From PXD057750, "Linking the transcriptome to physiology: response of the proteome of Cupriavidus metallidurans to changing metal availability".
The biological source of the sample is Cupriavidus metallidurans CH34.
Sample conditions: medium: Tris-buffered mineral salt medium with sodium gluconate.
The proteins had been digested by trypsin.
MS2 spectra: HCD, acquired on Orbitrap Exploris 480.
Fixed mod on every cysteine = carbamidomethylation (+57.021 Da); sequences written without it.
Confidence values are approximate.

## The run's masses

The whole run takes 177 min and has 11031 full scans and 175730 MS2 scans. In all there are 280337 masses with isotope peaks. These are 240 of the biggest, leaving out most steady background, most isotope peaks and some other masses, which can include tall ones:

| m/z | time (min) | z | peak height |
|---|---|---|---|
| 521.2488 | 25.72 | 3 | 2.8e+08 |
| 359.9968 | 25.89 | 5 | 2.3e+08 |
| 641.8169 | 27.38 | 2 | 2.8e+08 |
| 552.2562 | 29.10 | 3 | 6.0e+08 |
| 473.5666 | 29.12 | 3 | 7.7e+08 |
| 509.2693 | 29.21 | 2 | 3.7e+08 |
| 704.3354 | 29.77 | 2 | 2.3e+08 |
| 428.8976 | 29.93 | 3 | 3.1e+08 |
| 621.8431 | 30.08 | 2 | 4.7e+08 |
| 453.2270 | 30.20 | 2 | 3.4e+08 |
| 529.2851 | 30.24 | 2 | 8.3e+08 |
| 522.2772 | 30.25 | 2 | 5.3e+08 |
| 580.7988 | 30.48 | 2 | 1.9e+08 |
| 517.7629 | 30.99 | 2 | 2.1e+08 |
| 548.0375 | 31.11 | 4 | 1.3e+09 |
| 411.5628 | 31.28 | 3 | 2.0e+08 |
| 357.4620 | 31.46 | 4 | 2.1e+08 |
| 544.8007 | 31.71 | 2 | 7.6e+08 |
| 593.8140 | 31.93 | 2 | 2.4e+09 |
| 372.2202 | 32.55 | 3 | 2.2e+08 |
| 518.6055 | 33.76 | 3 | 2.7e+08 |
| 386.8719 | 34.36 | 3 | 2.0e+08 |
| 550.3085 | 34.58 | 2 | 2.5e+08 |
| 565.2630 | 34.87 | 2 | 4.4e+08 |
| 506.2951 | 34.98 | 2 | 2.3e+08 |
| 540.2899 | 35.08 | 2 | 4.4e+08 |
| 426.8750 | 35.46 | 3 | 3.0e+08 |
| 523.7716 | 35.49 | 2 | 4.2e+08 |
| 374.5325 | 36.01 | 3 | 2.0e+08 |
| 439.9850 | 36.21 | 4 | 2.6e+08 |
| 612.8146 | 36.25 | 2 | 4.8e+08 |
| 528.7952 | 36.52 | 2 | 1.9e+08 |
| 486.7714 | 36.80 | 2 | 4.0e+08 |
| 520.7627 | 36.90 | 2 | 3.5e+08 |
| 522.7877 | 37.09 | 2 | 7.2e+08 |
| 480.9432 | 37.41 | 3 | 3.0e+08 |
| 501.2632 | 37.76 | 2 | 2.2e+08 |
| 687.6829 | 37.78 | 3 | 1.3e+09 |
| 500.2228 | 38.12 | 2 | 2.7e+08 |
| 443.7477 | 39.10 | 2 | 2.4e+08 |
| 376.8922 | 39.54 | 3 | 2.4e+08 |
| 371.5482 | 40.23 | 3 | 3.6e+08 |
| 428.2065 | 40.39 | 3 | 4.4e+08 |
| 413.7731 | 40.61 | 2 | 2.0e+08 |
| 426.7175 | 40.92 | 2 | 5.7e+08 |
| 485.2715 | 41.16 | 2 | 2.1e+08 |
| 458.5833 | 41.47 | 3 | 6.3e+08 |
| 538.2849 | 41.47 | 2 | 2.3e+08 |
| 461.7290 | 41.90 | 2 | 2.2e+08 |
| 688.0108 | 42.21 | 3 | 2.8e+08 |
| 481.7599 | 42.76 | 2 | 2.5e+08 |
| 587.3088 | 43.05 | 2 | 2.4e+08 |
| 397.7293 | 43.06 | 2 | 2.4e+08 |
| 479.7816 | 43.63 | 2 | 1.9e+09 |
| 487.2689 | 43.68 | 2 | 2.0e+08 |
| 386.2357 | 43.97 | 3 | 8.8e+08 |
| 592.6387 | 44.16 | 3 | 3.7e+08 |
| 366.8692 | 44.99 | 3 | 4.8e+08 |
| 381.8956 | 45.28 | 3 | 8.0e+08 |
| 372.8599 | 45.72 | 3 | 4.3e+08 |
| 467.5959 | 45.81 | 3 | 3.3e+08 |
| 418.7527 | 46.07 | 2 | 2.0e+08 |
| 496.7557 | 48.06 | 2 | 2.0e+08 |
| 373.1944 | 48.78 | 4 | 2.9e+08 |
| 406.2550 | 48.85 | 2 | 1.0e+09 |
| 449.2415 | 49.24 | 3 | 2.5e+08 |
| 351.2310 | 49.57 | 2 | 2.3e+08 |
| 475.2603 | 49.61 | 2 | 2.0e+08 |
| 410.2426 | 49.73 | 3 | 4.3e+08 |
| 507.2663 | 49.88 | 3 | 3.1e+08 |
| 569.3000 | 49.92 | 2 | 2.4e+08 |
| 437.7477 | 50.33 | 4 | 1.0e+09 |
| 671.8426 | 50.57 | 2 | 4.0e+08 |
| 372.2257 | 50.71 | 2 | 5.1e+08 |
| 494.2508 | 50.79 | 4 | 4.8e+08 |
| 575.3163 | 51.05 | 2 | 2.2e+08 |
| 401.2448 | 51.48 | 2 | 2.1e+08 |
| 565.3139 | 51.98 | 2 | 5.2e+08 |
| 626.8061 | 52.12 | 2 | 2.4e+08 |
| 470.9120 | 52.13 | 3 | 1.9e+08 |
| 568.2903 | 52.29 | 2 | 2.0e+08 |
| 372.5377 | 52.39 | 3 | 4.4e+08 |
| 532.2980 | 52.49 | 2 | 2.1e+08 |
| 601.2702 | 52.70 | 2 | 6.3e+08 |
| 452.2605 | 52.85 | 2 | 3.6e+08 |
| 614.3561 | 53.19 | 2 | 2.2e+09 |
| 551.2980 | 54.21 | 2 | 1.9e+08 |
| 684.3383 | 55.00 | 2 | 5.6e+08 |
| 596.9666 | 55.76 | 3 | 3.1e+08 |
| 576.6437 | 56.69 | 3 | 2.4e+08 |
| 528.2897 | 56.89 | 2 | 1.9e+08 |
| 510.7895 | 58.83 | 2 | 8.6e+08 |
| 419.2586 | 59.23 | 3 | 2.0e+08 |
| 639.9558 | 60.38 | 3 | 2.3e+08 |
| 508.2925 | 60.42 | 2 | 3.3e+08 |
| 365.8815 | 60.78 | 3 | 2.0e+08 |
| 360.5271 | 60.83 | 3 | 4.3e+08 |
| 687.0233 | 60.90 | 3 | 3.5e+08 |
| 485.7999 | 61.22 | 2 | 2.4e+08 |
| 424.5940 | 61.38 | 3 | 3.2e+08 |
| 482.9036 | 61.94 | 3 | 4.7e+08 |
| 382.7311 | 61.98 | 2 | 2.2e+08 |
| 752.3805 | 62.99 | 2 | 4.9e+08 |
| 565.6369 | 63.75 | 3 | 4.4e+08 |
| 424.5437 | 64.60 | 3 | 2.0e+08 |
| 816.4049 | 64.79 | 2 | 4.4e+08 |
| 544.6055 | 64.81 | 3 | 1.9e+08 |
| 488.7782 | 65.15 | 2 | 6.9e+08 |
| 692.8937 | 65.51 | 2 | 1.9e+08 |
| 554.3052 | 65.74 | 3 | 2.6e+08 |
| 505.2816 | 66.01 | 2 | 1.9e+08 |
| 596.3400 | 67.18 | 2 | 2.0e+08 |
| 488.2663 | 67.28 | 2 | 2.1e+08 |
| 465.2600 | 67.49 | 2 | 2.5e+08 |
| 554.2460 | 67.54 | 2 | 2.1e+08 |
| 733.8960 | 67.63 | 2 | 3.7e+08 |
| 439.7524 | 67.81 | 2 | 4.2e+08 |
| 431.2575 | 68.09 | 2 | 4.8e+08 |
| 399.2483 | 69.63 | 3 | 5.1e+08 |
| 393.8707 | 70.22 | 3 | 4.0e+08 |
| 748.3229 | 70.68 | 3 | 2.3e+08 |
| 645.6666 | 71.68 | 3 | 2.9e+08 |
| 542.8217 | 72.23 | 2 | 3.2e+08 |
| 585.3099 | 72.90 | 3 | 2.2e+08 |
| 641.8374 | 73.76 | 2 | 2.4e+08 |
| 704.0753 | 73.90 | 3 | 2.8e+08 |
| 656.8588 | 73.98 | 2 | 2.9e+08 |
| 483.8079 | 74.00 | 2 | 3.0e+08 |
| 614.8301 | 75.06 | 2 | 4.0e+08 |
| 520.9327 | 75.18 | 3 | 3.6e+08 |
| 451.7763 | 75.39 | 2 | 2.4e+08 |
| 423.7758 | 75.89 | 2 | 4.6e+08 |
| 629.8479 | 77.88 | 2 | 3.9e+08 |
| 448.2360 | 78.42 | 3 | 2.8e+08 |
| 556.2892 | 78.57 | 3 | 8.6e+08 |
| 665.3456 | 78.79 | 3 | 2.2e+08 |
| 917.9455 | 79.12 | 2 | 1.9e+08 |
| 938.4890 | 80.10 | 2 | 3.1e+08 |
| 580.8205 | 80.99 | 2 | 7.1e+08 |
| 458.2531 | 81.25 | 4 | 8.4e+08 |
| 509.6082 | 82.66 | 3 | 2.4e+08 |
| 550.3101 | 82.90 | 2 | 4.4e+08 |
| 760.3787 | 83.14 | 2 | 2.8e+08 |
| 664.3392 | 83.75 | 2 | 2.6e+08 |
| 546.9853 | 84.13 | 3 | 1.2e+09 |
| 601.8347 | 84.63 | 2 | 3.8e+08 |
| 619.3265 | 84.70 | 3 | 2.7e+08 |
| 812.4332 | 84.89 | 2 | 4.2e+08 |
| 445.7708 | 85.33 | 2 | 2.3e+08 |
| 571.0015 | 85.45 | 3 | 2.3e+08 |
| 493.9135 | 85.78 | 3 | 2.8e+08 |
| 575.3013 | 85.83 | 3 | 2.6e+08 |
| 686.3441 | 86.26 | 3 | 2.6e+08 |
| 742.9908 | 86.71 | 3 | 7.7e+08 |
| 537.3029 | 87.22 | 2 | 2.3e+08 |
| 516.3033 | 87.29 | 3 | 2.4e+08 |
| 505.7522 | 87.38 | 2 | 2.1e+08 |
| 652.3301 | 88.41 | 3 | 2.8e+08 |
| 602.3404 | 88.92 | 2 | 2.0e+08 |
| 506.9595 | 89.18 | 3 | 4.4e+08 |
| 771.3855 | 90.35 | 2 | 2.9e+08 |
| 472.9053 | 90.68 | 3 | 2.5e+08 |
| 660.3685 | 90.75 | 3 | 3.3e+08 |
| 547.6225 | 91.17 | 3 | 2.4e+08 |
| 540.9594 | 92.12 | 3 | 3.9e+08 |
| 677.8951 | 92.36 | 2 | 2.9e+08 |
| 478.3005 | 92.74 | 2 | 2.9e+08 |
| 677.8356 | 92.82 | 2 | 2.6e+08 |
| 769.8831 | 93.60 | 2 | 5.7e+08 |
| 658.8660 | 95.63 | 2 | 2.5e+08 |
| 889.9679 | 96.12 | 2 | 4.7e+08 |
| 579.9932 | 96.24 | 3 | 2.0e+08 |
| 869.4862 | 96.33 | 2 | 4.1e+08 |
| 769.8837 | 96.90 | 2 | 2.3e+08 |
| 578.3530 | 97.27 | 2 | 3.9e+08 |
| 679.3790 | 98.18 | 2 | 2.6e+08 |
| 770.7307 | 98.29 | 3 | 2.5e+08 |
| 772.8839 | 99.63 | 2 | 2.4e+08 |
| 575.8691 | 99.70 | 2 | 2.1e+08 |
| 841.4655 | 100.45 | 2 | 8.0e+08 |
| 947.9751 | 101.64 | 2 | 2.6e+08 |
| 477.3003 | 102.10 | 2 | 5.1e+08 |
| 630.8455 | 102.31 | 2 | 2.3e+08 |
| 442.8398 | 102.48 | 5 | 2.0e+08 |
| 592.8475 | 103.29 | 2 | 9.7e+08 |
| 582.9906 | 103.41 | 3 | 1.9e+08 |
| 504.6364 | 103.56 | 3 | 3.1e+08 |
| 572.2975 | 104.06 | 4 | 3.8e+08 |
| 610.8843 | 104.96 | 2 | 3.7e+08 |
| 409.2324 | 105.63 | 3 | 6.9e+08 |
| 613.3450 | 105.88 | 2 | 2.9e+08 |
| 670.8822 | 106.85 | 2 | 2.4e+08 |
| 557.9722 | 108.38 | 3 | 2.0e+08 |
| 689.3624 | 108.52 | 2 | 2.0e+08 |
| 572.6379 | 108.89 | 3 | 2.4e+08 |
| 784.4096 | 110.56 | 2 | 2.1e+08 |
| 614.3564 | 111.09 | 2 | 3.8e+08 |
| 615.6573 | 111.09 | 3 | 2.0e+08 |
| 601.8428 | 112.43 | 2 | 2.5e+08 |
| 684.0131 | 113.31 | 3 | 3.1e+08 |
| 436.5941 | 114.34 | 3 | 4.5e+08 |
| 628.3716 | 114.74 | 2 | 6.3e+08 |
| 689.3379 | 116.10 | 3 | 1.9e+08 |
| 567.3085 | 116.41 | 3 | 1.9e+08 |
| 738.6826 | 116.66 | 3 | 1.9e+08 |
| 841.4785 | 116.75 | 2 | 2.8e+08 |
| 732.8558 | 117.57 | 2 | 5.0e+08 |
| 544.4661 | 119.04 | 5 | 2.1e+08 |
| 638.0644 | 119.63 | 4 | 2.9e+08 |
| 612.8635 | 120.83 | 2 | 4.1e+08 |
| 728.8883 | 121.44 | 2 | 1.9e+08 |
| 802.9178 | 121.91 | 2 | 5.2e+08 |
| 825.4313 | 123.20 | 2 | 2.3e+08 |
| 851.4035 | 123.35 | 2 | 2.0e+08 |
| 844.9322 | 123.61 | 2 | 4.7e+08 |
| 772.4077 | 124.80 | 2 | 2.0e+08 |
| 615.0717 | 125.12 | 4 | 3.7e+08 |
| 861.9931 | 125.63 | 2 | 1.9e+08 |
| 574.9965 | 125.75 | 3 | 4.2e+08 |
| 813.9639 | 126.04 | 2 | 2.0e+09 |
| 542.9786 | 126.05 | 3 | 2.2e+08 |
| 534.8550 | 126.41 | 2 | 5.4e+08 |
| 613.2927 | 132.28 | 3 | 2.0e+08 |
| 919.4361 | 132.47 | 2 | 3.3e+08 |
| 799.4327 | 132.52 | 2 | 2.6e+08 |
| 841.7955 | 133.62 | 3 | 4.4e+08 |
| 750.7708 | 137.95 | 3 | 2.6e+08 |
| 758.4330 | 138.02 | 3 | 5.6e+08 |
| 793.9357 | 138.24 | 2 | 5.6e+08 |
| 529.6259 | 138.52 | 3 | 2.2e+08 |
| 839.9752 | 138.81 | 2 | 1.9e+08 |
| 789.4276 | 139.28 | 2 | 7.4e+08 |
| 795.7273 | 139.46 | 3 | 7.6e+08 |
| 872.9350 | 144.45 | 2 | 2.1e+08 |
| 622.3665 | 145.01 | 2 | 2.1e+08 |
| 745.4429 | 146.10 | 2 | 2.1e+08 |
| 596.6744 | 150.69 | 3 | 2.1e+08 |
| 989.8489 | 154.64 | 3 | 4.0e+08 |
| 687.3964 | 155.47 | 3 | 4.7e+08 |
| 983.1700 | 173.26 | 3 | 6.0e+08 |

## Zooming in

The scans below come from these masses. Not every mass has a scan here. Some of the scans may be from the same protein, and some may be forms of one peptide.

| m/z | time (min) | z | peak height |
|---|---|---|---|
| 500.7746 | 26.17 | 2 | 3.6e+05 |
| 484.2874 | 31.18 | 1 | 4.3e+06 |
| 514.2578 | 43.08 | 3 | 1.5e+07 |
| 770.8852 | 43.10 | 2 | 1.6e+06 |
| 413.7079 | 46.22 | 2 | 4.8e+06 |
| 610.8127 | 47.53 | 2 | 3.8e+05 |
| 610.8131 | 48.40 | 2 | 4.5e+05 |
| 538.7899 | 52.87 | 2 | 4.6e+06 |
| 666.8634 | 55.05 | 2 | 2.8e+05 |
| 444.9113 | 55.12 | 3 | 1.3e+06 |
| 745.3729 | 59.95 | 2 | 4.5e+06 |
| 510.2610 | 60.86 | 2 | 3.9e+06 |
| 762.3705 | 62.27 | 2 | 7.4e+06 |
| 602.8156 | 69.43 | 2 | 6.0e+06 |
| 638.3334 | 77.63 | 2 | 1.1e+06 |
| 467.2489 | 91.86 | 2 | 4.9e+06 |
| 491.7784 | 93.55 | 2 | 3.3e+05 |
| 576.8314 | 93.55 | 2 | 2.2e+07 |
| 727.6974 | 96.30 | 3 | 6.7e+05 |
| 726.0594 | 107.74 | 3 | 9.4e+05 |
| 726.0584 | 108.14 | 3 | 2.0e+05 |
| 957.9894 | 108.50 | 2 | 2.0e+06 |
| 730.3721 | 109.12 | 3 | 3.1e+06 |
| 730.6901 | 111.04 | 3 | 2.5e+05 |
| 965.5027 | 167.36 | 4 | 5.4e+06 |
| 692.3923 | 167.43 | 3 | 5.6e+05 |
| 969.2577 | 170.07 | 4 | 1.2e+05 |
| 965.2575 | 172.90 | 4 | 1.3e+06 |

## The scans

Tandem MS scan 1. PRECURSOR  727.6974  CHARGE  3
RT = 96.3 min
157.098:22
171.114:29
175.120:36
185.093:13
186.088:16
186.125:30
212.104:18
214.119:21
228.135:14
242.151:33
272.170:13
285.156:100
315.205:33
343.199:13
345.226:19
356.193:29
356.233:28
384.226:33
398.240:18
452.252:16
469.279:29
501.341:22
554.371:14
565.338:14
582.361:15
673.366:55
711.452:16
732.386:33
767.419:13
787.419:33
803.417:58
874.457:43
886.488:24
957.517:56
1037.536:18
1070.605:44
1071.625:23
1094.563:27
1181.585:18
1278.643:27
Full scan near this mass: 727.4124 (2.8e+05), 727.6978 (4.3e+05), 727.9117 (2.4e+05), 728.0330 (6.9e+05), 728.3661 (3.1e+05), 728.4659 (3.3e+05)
Peaks accounted for:
175.120,y1
242.151,b2
315.205,a3
343.199,b3
345.226,y3
732.386,y6
803.417,y7
874.457,y8
1037.536,y9
1094.563,y10
1181.585,y11
1278.643,y12
Best candidate: LQTMLGATSPSGYAANCLAVR, probability 99%
From: 3-oxoadipate enol-lactonase (catD2, Q1LE88)

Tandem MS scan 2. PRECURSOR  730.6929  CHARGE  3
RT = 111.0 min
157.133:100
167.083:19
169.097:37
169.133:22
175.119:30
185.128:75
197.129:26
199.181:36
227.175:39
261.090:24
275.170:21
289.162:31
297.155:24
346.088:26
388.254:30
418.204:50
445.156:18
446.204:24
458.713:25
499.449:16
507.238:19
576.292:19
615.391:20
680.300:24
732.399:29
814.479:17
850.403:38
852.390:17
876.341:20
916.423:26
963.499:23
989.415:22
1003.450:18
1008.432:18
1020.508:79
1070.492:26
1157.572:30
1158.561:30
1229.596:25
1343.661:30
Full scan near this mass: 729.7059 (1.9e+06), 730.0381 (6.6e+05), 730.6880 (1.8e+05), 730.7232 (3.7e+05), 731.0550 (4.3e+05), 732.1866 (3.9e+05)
Peaks accounted for:
175.119,y1
289.162,y2
458.713,y7²⁺
507.238,y8²⁺
576.292,y4
916.423,y7
1070.492,y9
Best candidate: LVLCN[Deamidated]TAAYIGPPENWTNR, probability 70% / another sequence or form, probability 30%
From: 3-oxoadipate enol-lactonase (catD2, Q1LE88), if the peptide is right

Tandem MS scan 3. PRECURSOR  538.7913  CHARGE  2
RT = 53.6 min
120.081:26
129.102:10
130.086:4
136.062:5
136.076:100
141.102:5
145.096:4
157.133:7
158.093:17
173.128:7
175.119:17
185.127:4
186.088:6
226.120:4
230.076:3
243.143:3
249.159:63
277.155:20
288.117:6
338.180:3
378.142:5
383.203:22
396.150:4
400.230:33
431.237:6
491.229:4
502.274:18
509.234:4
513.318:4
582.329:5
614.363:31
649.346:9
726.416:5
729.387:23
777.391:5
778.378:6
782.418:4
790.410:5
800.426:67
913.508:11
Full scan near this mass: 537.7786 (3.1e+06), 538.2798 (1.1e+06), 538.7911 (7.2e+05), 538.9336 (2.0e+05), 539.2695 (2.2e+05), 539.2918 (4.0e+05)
Peaks accounted for:
136.076,immonium Y
157.133,internal-LA-CO
158.093,y1-NH3
175.119,y1
185.127,internal-LA
226.120,internal-PGA
249.159,a2
277.155,b2
288.117,internal-ADT
383.203,y4-NH3
400.230,y4
513.318,y5
614.363,y6
729.387,y7
782.418,y8-H2O
800.426,y8
913.508,y9
Best candidate: YLADTIPGAR, probability 99%
From: 3-oxoadipate enol-lactonase (catD2, Q1LE88)

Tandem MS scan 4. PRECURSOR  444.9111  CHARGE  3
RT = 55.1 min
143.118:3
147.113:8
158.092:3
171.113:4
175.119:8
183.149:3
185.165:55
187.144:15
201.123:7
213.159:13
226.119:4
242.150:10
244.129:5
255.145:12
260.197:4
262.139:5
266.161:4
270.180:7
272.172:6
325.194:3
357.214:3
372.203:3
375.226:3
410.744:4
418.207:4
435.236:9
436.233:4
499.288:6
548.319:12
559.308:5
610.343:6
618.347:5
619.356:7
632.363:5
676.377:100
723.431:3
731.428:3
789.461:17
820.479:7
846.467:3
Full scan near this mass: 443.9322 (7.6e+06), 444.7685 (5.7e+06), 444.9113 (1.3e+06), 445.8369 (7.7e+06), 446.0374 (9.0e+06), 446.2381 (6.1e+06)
Peaks accounted for:
147.113,y1
260.197,y2
499.288,b5
632.363,y6
Best candidate: KALADMASGEVLK, probability 90%
From: Sulfurtransferase, predicted redox protein, regulator of disulfide-bond formation (sirA, Q1LQ79)
Probable second peptide in the scan: VLGAIYPR, charge 2, m/z 444.77; its peaks: y1 175.119, b2 213.159, b3 270.180, y2 272.172, y3 435.236, y4 548.319, y5 619.356, y6 676.377, y7 789.461

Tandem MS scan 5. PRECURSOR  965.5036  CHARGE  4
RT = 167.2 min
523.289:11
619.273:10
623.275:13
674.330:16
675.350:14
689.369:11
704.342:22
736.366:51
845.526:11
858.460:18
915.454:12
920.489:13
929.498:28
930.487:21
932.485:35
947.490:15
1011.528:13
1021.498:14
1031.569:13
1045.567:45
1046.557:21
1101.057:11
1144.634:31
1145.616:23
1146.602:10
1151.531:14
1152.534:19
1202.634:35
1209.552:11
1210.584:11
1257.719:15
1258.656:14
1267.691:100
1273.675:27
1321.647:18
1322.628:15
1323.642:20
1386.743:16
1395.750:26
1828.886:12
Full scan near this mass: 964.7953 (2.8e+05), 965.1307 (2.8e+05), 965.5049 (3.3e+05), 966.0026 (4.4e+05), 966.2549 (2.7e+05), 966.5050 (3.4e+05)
Peaks accounted for:
523.289,b10²⁺
623.275,b6
674.330,y5
689.369,y12-H2O²⁺
736.366,b7
858.460,y7
929.498,y8
932.485,b9
1045.567,b10
1144.634,b11
1257.719,b12
1267.691,y11
1395.750,y12
Best candidate: LDGAEHLPVLVLSNSLGTTLDMWQPQIAALSQHFR as its M+1 isotope, probability 45% / LDGAEHLPVLVLSN[Deamidated]SLGTTLDMWQPQIAALSQHFR, probability 30% / LDGAEHLPVLVLSNSLGTTLDMWQ[Deamidated]PQIAALSQHFR, probability 10%
From: 3-oxoadipate enol-lactonase (catD2, Q1LE88)

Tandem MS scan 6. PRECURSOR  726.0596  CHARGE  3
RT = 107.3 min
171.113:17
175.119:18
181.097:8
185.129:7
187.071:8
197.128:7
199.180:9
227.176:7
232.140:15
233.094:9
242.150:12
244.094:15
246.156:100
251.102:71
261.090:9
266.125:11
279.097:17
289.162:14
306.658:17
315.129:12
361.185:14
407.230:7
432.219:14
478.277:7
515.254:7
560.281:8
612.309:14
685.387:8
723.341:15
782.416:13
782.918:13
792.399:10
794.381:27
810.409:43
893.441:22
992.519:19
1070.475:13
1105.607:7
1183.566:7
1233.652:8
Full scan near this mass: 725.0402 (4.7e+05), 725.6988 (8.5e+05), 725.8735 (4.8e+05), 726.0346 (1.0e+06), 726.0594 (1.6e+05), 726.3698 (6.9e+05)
Peaks accounted for:
175.119,y1
232.140,y2
242.150,b2
244.094,internal-ADG
306.658,y6²⁺
515.254,y5
612.309,y6
792.399,y8-H2O
810.409,y8
Best candidate: IQTPTLVIAGSGDIPTPPADGR, probability 90%
From: 3-oxoadipate enol-lactonase (catD2, Q1LE88)

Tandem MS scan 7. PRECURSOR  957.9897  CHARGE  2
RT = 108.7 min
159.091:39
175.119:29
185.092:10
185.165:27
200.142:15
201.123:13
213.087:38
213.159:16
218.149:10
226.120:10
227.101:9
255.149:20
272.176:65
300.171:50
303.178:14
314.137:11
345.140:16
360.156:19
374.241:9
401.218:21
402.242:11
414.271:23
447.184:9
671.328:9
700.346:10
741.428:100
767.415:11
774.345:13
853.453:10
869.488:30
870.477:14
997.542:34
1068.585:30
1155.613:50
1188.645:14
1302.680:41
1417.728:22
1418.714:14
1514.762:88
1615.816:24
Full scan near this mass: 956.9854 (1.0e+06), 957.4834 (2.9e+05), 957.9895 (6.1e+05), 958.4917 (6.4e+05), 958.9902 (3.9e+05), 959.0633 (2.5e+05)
Peaks accounted for:
159.091,immonium W
175.119,y1
185.092,internal-PD-CO
185.165,internal-LV-CO
213.087,internal-PD
213.159,internal-LV
226.120,internal-QP
227.101,internal-PE
272.176,a2
300.171,b2
303.178,y2
314.137,internal-TPD
360.156,internal-PDF
401.218,b3
402.242,y3
700.346,y12-H2O²⁺
741.428,y6
869.488,y7
997.542,y8
1068.585,y9
1155.613,y10
1302.680,y11
1514.762,y13
1615.816,y14
Best candidate: WLTPDFSAQQPELVQR, probability 99%
From: 3-oxoadipate enol-lactonase (catD2, Q1LE88)

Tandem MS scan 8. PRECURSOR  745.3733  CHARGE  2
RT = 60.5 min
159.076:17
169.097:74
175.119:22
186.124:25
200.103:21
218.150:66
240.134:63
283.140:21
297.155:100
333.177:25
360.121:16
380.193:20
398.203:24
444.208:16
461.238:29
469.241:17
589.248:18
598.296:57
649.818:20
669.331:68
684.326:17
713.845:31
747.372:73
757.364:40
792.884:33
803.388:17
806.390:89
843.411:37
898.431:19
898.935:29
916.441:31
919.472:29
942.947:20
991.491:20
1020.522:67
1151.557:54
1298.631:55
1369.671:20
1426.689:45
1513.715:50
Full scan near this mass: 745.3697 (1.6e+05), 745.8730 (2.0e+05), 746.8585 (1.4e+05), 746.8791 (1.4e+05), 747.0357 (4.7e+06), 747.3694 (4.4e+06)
Peaks accounted for: none made
Best candidate: not identified

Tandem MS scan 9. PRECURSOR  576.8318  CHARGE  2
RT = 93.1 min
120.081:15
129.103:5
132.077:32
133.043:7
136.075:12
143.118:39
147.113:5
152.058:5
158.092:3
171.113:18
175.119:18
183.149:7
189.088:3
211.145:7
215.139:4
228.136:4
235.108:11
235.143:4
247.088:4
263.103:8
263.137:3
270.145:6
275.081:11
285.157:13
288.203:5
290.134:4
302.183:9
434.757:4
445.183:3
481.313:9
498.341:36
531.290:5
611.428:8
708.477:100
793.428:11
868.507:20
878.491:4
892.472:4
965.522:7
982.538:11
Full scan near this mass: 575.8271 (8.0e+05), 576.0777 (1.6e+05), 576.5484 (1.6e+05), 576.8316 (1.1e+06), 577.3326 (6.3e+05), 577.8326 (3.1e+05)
Peaks accounted for:
133.043,immonium C(cam)
143.118,a2
158.092,y1-NH3
171.113,b2
175.119,y1
183.149,internal-PL-CO
211.145,internal-PL
228.136,internal-LN
247.088,internal-NC-CO
275.081,internal-NC
285.157,b3
288.203,y2
434.757,y7²⁺
445.183,b4
481.313,y4-NH3
498.341,y4
611.428,y5
708.477,y6
868.507,y7
965.522,y8-NH3
Best candidate: GLNCPLPILR, probability 99%
From: Sulfurtransferase, predicted redox protein, regulator of disulfide-bond formation (sirA, Q1LQ79)

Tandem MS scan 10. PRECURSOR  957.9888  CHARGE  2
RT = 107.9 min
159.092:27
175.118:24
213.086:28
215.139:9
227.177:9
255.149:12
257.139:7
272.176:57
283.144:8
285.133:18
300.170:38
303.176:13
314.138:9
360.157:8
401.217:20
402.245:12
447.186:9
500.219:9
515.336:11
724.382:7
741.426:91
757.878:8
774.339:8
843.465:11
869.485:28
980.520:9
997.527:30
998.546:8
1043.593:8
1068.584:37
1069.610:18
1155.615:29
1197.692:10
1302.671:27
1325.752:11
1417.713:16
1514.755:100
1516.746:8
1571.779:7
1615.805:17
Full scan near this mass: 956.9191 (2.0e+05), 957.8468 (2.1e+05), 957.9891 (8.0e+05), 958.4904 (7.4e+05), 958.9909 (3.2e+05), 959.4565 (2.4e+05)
The same precursor as scan 7. Recurring here: scan 7's y6, y7, y8, y9, y10, y11, y13 and y14.
Peaks accounted for:
159.092,immonium W
175.118,y1
213.086,internal-PD
215.139,internal-LT
272.176,a2
300.170,b2
303.176,y2
360.157,internal-PDF
401.217,b3
402.245,y3
447.186,internal-PDFS
515.336,y4
741.426,y6
757.878,y13²⁺
869.485,y7
980.520,y8-NH3
997.527,y8
1068.584,y9
1155.615,y10
1302.671,y11
1417.713,y12
1514.755,y13
1615.805,y14
Best candidate: WLTPDFSAQQPELVQR, probability 99%
From: 3-oxoadipate enol-lactonase (catD2, Q1LE88)

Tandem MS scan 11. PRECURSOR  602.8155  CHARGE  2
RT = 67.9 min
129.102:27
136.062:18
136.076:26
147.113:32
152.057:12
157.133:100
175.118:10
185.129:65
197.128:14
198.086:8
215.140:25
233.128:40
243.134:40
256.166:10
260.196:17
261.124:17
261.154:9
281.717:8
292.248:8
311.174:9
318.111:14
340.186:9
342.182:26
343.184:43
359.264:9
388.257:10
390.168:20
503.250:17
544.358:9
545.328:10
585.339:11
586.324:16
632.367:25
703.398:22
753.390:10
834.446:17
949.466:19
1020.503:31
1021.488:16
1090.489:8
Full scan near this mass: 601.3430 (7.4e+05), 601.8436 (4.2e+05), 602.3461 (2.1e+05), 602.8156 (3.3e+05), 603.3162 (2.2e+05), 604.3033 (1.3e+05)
Against scan 4, this peptide measures about 128.10 Da lighter. Shared peaks include that scan's y1, y2 and y6.
Peaks accounted for:
129.102,y1-H2O
147.113,y1
157.133,a2
185.129,b2
256.166,b3
260.196,y2
318.111,internal-ADM
359.264,y3
545.328,y5
632.367,y6
703.398,y7
834.446,y8
949.466,y9
1020.503,y10
Best candidate: ALADMASGEVLK, probability 99%
From: Sulfurtransferase, predicted redox protein, regulator of disulfide-bond formation (sirA, Q1LQ79)

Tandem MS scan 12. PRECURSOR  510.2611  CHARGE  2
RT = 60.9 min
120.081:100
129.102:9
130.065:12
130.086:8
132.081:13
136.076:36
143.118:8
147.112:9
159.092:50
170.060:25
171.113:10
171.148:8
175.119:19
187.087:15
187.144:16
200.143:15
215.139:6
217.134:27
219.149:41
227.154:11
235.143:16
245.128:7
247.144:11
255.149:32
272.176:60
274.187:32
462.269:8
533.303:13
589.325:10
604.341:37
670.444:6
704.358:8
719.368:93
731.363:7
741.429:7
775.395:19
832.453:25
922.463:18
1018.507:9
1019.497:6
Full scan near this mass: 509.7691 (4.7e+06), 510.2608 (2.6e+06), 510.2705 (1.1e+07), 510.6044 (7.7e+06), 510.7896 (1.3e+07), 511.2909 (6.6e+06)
Peaks accounted for:
120.081,immonium F
175.119,y1
217.134,a2
245.128,b2
274.187,y2
589.325,y5
704.358,y6
775.395,y7
922.463,y8
Best candidate: PFADLSDVR, probability 99%
From: 3-oxoadipate enol-lactonase (catD2, Q1LE88)

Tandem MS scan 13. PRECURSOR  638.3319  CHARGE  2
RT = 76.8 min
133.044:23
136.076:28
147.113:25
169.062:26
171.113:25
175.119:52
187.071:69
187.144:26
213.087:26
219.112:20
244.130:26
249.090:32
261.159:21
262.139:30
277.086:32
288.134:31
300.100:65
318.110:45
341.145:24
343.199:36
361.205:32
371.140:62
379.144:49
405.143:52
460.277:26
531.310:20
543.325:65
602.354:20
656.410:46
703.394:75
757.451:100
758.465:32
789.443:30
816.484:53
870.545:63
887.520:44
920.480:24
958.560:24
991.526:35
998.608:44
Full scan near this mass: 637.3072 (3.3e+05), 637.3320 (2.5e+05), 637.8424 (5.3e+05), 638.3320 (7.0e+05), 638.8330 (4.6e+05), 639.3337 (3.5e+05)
Peaks accounted for:
147.113,y1
169.062,b2-H2O
171.113,internal-AV
187.071,b2
244.130,y2-H2O
262.139,y2
300.100,b3-H2O
318.110,b3
343.199,y3-H2O
361.205,y3
371.140,b4-H2O
460.277,y4
531.310,y5
602.354,y6
703.394,y7
816.484,y8
887.520,y9
958.560,y10
Best candidate: EGMAAITAAVVDK, probability 99%
From: 3-oxoadipate enol-lactonase (catD2, Q1LE88)

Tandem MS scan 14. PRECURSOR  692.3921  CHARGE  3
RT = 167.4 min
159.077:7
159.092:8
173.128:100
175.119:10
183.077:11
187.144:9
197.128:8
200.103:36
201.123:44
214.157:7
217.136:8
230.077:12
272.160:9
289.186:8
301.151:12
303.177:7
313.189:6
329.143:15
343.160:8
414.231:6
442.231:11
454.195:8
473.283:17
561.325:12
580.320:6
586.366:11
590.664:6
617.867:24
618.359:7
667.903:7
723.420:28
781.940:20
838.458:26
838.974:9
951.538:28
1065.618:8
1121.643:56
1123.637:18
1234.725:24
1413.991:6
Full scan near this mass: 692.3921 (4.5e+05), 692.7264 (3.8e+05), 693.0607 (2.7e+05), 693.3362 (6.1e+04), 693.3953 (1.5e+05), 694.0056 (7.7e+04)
Peaks accounted for:
173.128,a2
175.119,y1
200.103,internal-AQ
201.123,b2
230.077,internal-GGD
272.160,b3
303.177,y2
313.189,internal-IAQ
329.143,internal-GGDV
343.160,internal-LGGD
473.283,y4
561.325,y10²⁺
586.366,y5
617.867,y11²⁺
723.420,y6
781.940,y15²⁺
838.458,y7
951.538,y8
1121.643,y10
1234.725,y11
Best candidate: SIAQLGGDVIGLLDHLGLQR, probability 99%
From: 3-oxoadipate enol-lactonase (catD2, Q1LE88)

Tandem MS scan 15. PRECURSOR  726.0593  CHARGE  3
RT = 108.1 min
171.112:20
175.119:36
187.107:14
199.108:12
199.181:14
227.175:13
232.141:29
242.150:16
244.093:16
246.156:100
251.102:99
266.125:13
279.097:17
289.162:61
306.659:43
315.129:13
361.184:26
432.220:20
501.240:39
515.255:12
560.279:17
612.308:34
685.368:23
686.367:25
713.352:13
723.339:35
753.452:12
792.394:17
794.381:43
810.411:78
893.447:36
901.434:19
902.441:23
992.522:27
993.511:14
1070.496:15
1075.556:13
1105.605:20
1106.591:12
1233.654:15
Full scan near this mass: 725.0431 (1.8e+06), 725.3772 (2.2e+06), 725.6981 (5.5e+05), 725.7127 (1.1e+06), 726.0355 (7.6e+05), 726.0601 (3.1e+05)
The same precursor as scan 6. Shared peaks include scan 6's b2, y1, y2, y5, y6, y6²⁺ and y8.
Peaks accounted for:
175.119,y1
232.141,y2
242.150,b2
244.093,internal-ADG
306.659,y6²⁺
515.255,y5
612.308,y6
713.352,y7
753.452,b7
792.394,y8-H2O
810.411,y8
Best candidate: IQTPTLVIAGSGDIPTPPADGR, probability 90%
From: 3-oxoadipate enol-lactonase (catD2, Q1LE88)

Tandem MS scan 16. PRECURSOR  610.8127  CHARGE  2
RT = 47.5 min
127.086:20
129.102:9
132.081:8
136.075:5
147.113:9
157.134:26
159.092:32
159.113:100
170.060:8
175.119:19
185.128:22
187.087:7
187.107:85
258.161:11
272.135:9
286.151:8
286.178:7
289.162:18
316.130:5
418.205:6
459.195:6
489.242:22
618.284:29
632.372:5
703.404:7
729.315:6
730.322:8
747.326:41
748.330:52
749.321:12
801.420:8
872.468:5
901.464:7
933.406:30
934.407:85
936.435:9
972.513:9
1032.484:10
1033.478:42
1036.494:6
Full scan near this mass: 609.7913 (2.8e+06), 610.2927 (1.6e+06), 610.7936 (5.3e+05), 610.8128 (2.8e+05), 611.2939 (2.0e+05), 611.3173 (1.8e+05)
Against scan 11, this peptide measures about 15.99 Da heavier. The peaks in common include that scan's b2, y1, y6 and y7. Moved by the same mass: scan 11's y10 to 1036.494.
Peaks accounted for:
129.102,y1-H2O
147.113,y1
157.134,a2
185.128,b2
632.372,y6
703.404,y7
901.464,y9-CH4SO
1036.494,y10
Best candidate: ALADM[Oxidation]ASGEVLK, probability 90%
From: Sulfurtransferase, predicted redox protein, regulator of disulfide-bond formation (sirA, Q1LQ79)
Probable second peptide in the scan: SVVWEEAENR, charge 2, m/z 609.79; its peaks: y1 175.119, b2 187.107, b3 286.178, y2 289.162, y3 418.205, y4 489.242, y5 618.284, y6 747.326, y7 933.406

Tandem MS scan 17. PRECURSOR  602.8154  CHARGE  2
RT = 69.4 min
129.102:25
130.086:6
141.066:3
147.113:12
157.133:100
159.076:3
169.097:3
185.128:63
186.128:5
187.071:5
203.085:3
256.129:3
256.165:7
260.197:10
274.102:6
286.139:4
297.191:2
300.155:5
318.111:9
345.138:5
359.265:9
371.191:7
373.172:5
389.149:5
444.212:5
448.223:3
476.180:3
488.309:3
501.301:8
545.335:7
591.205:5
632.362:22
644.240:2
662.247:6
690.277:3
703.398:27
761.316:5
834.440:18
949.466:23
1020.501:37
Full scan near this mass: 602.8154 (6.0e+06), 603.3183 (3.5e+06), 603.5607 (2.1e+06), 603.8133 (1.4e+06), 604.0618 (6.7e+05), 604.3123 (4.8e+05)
The same precursor as scan 11, but 2 min later. Shared peaks include that scan's y2, y3, y5, y6, y7, y8, y9 and y10.
Peaks accounted for:
129.102,y1-H2O
130.086,y1-NH3
141.066,internal-AS-H2O
147.113,y1
157.133,a2
159.076,internal-AS
185.128,b2
187.071,internal-AD
203.085,internal-MA
256.165,b3
260.197,y2
274.102,internal-SGE
286.139,internal-GEV
300.155,internal-LAD
318.111,internal-ADM
345.138,internal-ASGE
359.265,y3
371.191,b4
373.172,internal-SGEV
389.149,internal-ADMA
488.309,y4
545.335,y5
632.362,y6
703.398,y7
834.440,y8
949.466,y9
1020.501,y10
Best candidate: ALADMASGEVLK, probability 99%
From: Sulfurtransferase, predicted redox protein, regulator of disulfide-bond formation (sirA, Q1LQ79)

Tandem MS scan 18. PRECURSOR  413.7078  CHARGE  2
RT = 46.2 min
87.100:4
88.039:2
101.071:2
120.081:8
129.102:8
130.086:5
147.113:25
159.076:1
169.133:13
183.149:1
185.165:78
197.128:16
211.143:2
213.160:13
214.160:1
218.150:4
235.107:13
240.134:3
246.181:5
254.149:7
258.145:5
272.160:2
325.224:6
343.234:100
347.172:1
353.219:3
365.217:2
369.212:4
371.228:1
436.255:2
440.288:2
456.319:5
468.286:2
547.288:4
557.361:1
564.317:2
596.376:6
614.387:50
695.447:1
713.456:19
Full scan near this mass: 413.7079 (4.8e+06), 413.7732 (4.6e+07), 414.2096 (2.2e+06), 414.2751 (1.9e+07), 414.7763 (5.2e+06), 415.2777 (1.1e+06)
Peaks accounted for:
88.039,a1
101.071,immonium Q
120.081,immonium F
129.102,y1-H2O
130.086,y1-NH3
147.113,y1
218.150,y2
235.107,a2
365.217,y3
436.255,y4
547.288,y5-NH3
564.317,y5
Best candidate: DFQAFAK, probability 99%
From: Sulfurtransferase, predicted redox protein, regulator of disulfide-bond formation (sirA, Q1LQ79)

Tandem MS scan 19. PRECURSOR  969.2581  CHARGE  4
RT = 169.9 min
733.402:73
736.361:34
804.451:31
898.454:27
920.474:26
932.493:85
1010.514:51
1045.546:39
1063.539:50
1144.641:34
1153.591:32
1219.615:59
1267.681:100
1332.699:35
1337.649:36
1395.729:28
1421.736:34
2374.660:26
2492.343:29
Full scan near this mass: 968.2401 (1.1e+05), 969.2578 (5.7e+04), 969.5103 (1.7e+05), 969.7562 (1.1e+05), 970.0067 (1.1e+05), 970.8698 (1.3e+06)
Peaks accounted for:
736.361,b7
932.493,b9
1144.641,b11
1153.591,y10-NH3
1267.681,y11
1395.729,y12
Best candidate: LDGAEHLPVLVLSNSLGTTLDM[Oxidation]WQPQIAALSQHFR, probability 60% / another sequence or form, probability 40%
From: 3-oxoadipate enol-lactonase (catD2, Q1LE88), if the peptide is right

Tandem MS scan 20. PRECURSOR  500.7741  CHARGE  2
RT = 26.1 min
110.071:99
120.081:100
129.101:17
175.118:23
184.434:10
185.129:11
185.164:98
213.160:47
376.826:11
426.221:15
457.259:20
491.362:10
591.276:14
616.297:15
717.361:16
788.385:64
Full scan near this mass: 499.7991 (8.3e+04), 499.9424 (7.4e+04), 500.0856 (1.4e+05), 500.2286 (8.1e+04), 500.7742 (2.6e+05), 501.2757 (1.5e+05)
Peaks accounted for:
175.118,y1
185.129,internal-LA
185.164,a2
213.160,b2
616.297,y6
717.361,y7
788.385,y8
Best candidate: VLATDPGATR, probability 90%
From: Sulfurtransferase, predicted redox protein, regulator of disulfide-bond formation (sirA, Q1LQ79)

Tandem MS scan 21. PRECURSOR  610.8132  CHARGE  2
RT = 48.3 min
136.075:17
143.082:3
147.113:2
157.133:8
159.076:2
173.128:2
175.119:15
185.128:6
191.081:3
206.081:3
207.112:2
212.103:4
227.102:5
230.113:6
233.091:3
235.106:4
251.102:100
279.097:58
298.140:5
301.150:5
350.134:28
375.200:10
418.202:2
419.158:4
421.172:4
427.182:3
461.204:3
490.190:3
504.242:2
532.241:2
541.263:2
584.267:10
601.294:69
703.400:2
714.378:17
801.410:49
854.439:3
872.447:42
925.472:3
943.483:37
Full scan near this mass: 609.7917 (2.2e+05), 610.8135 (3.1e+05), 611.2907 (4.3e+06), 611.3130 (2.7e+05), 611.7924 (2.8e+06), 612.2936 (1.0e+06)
Same precursor as scan 16. The peaks in common include scan 16's b2, y1 and y7.
Peaks accounted for:
147.113,y1
157.133,a2
185.128,b2
703.400,y7
Best candidate: ALADM[Oxidation]ASGEVLK, probability 90%
From: Sulfurtransferase, predicted redox protein, regulator of disulfide-bond formation (sirA, Q1LQ79)
Probable second peptide in the scan: DYAASLPEAER, charge 2, m/z 611.29; its peaks: y1 175.119, b2 279.097, b3 350.134, y3 375.200, b4 421.172, y4 504.242, y5 601.294, y6 714.378, y7 801.410, y8 872.447, y9 943.483

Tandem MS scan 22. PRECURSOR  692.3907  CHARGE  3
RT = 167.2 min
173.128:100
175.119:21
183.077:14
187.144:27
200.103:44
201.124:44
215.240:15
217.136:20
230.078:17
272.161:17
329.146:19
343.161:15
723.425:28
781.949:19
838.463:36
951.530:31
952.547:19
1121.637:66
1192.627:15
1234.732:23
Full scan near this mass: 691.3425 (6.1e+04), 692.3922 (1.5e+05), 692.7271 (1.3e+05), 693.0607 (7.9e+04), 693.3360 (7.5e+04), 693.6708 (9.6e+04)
Same precursor as scan 14 and at about the same time. Shared peaks include scan 14's b3, y1, y6, y7, y8, y10, y11 and y15²⁺.
Peaks accounted for:
173.128,a2
175.119,y1
200.103,internal-AQ
201.124,b2
230.078,internal-GGD
272.161,b3
329.146,internal-GGDV
343.161,internal-LGGD
723.425,y6
781.949,y15²⁺
838.463,y7
951.530,y8
1121.637,y10
1234.732,y11
Best candidate: SIAQLGGDVIGLLDHLGLQR, probability 90%
From: 3-oxoadipate enol-lactonase (catD2, Q1LE88)

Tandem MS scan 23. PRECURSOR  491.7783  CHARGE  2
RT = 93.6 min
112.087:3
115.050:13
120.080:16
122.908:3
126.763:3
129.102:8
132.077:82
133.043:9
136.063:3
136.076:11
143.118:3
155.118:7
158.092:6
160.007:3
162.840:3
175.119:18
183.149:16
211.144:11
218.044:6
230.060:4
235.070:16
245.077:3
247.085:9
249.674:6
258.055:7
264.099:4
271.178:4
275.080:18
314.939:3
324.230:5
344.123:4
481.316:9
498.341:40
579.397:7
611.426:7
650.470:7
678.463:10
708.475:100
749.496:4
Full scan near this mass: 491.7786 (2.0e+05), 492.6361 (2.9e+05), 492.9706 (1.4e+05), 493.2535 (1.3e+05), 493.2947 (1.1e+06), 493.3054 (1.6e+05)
Relative to scan 9, the neutral mass is about 170.11 Da lighter. The two peak together, so the shorter may have broken off the longer in the ion source. Shared peaks include that scan's y1, y4, y5 and y6. Shifted by that mass: scan 9's b4 to 275.080 (b2 here).
Peaks accounted for:
112.087,immonium R-NH3
133.043,immonium C(cam)
158.092,y1-NH3
175.119,y1
183.149,internal-PL-CO
211.144,internal-PL
247.085,a2
249.674,y4²⁺
258.055,b2-NH3
271.178,y2-NH3
275.080,b2
324.230,internal-LPI
481.316,y4-NH3
498.341,y4
611.426,y5
708.475,y6
Best candidate: NCPLPILR, probability 99%
From: Sulfurtransferase, predicted redox protein, regulator of disulfide-bond formation (sirA, Q1LQ79)

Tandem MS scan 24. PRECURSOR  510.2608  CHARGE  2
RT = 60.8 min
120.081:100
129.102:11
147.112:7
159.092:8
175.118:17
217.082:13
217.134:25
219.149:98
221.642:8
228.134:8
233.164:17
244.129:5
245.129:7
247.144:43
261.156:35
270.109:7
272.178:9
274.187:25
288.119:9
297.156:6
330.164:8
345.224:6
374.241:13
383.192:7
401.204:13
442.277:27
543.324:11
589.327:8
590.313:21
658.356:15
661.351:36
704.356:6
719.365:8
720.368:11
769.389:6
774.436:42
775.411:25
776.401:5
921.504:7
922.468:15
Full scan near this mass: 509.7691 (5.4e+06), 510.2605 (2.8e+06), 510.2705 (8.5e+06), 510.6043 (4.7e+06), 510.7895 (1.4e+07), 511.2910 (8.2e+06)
Same precursor as scan 12 and at about the same time. The peaks in common include scan 12's b2, y1, y2, y5, y6 and y8.
Peaks accounted for:
120.081,immonium F
175.118,y1
217.134,a2
245.129,b2
274.187,y2
589.327,y5
704.356,y6
922.468,y8
Best candidate: PFADLSDVR, probability 99%
From: 3-oxoadipate enol-lactonase (catD2, Q1LE88)
Probable second peptide in the scan: VFLASEINK, charge 2, m/z 510.79; its peaks: y1 147.112, b2 247.144, y2 261.156, y3 374.241, y5 590.313, y6 661.351, y7 774.436, y8 921.504

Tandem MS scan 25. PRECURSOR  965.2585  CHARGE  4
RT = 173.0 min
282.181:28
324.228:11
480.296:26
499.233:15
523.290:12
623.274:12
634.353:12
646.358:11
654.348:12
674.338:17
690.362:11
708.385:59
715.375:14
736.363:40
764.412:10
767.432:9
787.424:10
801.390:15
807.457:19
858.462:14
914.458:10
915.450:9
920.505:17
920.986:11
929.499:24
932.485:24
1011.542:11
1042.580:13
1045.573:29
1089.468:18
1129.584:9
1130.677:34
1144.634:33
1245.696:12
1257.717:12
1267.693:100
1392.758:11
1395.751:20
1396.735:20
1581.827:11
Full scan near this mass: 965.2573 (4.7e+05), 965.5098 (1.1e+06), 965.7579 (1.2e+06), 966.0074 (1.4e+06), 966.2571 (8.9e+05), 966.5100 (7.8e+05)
Peaks accounted for:
523.290,b10²⁺
623.274,b6
634.353,y11²⁺
674.338,y5
736.363,b7
764.412,b15-H2O²⁺
787.424,y6
858.462,y7
914.458,y15²⁺
929.499,y8
932.485,b9
1042.580,y9
1045.573,b10
1144.634,b11
1257.717,b12
1267.693,y11
1395.751,y12
1581.827,y13
Best candidate: LDGAEHLPVLVLSNSLGTTLDMWQPQIAALSQHFR, probability 90%
From: 3-oxoadipate enol-lactonase (catD2, Q1LE88)

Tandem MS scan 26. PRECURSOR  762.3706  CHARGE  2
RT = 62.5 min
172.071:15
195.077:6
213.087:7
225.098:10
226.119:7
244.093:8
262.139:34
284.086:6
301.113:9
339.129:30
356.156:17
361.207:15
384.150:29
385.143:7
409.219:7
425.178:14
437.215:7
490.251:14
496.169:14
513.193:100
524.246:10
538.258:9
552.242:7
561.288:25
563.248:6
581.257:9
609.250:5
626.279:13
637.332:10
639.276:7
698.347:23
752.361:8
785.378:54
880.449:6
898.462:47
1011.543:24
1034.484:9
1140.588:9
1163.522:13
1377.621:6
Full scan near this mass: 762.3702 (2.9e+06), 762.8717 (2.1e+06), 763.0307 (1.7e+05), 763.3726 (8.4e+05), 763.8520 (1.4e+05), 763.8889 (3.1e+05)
Peaks accounted for:
172.071,internal-GN
195.077,b2-H2O
213.087,b2
225.098,internal-SH
244.093,internal-NE
262.139,y2
301.113,internal-GNE
356.156,a4
361.207,y3
384.150,b4
409.219,internal-LSHA
425.178,internal-SHAE
437.215,internal-HAEV
490.251,y4
496.169,b5-NH3
513.193,b5
561.288,y5
609.250,b6-NH3
626.279,b6
698.347,y6
785.378,y7
880.449,y8-H2O
898.462,y8
1011.543,y9
1034.484,b10
1140.588,y10
1163.522,b11
1377.621,b13
Best candidate: [Gln->pyro-Glu]-QTGNELLSHAEVDK, probability 99%
From: Sulfurtransferase, predicted redox protein, regulator of disulfide-bond formation (sirA, Q1LQ79)

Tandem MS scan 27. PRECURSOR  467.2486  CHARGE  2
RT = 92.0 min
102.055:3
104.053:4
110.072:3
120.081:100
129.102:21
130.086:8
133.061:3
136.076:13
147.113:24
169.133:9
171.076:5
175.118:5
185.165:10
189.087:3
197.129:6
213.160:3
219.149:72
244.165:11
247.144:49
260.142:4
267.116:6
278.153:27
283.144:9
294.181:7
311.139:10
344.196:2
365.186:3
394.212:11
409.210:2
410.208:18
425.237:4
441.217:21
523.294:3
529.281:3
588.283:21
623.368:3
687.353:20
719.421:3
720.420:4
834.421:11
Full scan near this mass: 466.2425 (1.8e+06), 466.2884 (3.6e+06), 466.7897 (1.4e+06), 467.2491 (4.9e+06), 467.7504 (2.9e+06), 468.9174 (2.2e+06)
Peaks accounted for:
104.053,immonium M
120.081,immonium F
129.102,y1-H2O
130.086,y1-NH3
136.076,immonium Y
147.113,y1
219.149,a2
247.144,b2
260.142,y2-H2O
278.153,y2
283.144,internal-FY-CO
311.139,internal-FY
394.212,internal-FVF
410.208,internal-VFY
441.217,y3
588.283,y4
687.353,y5
834.421,y6
Best candidate: VFVFYMK, probability 99%
From: Sulfurtransferase, predicted redox protein, regulator of disulfide-bond formation (sirA, Q1LQ79)

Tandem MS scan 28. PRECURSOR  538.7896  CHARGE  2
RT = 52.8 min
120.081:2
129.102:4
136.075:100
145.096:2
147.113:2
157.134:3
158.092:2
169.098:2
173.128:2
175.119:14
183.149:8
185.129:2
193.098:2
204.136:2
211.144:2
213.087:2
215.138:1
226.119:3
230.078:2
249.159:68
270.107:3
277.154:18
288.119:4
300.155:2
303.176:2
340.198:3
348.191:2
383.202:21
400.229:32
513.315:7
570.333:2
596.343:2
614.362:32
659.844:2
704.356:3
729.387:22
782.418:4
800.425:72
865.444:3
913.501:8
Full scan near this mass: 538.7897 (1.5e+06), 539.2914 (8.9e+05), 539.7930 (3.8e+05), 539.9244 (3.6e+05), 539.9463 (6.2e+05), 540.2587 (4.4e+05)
Same precursor as scan 3. Shared peaks include scan 3's b2, y1, y4, y5, y6, y7, y8 and y9.
Peaks accounted for:
136.075,immonium Y
157.134,internal-LA-CO
158.092,y1-NH3
175.119,y1
183.149,internal-IP-CO
185.129,internal-LA
211.144,internal-IP
215.138,internal-TI
226.119,internal-PGA
249.159,a2
270.107,internal-ADT-H2O
277.154,b2
288.119,internal-ADT
300.155,internal-LAD
303.176,y3
348.191,b3
383.202,y4-NH3
400.229,y4
513.315,y5
614.362,y6
729.387,y7
782.418,y8-H2O
800.425,y8
913.501,y9
Best candidate: YLADTIPGAR, probability 99%
From: 3-oxoadipate enol-lactonase (catD2, Q1LE88)

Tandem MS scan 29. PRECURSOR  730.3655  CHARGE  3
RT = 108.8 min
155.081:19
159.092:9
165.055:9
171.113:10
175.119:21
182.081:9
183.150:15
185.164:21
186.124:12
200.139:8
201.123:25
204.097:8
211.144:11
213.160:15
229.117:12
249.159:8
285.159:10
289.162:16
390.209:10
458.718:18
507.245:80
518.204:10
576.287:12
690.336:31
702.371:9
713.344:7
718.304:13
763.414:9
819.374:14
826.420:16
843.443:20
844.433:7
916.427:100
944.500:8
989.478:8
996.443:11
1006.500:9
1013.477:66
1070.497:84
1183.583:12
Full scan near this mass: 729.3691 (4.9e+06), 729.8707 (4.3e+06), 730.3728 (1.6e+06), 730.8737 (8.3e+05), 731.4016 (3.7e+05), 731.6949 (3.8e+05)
Peaks accounted for:
155.081,internal-GP
159.092,immonium W
171.113,internal-IG
175.119,y1
185.164,a2
213.160,b2
289.162,y2
390.209,y3
458.718,y7²⁺
507.245,y8²⁺
576.287,y4
690.336,y5
819.374,y6
826.420,b8-NH3
843.443,b8
916.427,y7
989.478,b9-NH3
996.443,y8-NH3
1006.500,b9
1013.477,y8
1070.497,y9
1183.583,y10
Best candidate: LVLCNTAAYIGPPENWTNR, probability 99%
From: 3-oxoadipate enol-lactonase (catD2, Q1LE88)

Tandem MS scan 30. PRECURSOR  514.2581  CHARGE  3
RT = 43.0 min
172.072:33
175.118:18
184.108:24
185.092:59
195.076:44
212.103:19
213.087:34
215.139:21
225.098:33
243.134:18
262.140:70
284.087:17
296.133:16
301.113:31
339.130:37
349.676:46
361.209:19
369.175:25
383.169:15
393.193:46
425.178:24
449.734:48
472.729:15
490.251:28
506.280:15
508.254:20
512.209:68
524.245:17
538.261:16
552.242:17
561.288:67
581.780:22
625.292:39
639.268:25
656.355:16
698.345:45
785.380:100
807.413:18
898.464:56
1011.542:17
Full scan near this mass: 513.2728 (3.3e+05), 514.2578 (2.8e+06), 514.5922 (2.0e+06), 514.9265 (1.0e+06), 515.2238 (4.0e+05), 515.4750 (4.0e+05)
Against scan 26, this peptide measures about 17.03 Da heavier. Shared peaks include scan 26's y2, y3, y4, y5, y6, y7, y8 and y9.
Peaks accounted for:
172.072,internal-GN
212.103,b2-H2O
213.087,b2-NH3
215.139,internal-EL-CO
225.098,internal-SH
243.134,internal-EL
262.140,y2
296.133,internal-SHA
301.113,internal-GNE
349.676,y6²⁺
361.209,y3
383.169,b4-H2O
393.193,y7²⁺
425.178,internal-SHAE
449.734,y8²⁺
490.251,y4
506.280,y9²⁺
508.254,p-H2O³⁺
512.209,b5-H2O
561.288,y5
581.780,b11-H2O²⁺
625.292,b6-H2O
698.345,y6
785.380,y7
898.464,y8
1011.542,y9
Best candidate: QTGNELLSHAEVDK, probability 99%
From: Sulfurtransferase, predicted redox protein, regulator of disulfide-bond formation (sirA, Q1LQ79)

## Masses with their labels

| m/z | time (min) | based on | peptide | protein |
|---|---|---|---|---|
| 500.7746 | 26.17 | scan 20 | VLATDPGATR | sirA |
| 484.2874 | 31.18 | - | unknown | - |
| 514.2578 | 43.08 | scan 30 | QTGNELLSHAEVDK | sirA |
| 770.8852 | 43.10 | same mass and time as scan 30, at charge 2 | QTGNELLSHAEVDK | sirA |
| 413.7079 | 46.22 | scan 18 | DFQAFAK | sirA |
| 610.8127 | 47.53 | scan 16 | ALADM[Oxidation]ASGEVLK | sirA |
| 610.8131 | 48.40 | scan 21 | ALADM[Oxidation]ASGEVLK | sirA |
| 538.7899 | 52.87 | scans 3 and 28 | YLADTIPGAR | catD2 |
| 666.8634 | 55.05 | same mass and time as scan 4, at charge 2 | KALADMASGEVLK | sirA |
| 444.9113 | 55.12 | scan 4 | KALADMASGEVLK | sirA |
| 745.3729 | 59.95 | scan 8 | unknown | - |
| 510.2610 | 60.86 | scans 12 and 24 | PFADLSDVR | catD2 |
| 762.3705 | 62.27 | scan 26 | [Gln->pyro-Glu]-QTGNELLSHAEVDK | sirA |
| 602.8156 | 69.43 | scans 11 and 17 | ALADMASGEVLK | sirA |
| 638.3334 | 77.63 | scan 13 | EGMAAITAAVVDK | catD2 |
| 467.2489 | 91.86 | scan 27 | VFVFYMK | sirA |
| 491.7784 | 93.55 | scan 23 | NCPLPILR | sirA |
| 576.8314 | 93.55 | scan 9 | GLNCPLPILR | sirA |
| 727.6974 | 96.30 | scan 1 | LQTMLGATSPSGYAANCLAVR | catD2 |
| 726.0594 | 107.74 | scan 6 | IQTPTLVIAGSGDIPTPPADGR | catD2 |
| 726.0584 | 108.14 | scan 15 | IQTPTLVIAGSGDIPTPPADGR | catD2 |
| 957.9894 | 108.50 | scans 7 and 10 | WLTPDFSAQQPELVQR | catD2 |
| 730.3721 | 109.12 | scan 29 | LVLCNTAAYIGPPENWTNR | catD2 |
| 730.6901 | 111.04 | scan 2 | LVLCN[Deamidated]TAAYIGPPENWTNR (uncertain) | catD2, if the peptide is right |
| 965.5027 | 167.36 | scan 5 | LDGAEHLPVLVLSNSLGTTLDMWQPQIAALSQHFR as its M+1 isotope (uncertain) | catD2 |
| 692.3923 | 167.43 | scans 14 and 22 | SIAQLGGDVIGLLDHLGLQR | catD2 |
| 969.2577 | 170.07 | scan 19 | LDGAEHLPVLVLSNSLGTTLDM[Oxidation]WQPQIAALSQHFR (uncertain) | catD2, if the peptide is right |
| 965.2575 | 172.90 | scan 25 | LDGAEHLPVLVLSNSLGTTLDMWQPQIAALSQHFR | catD2 |

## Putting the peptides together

- Scans 1, 3, 5, 6, 7, 10, 12, 13, 14, 15, 22, 24, 25, 28 and 29: 9 peptides of 3-oxoadipate enol-lactonase (catD2, Q1LE88). These scans cover residues 2-10, 15-49, 69-88, 115-133, 140-189 and 200-231 of its 259 residues. Scans 2 and 19 may belong here too.
- Scans 4, 9, 11, 16, 17, 18, 20, 21, 23, 26, 27 and 30: 8 peptides of Sulfurtransferase, predicted redox protein, regulator of disulfide-bond formation (sirA, Q1LQ79). These scans cover residues 11-20 and 23-73 of its 75 residues.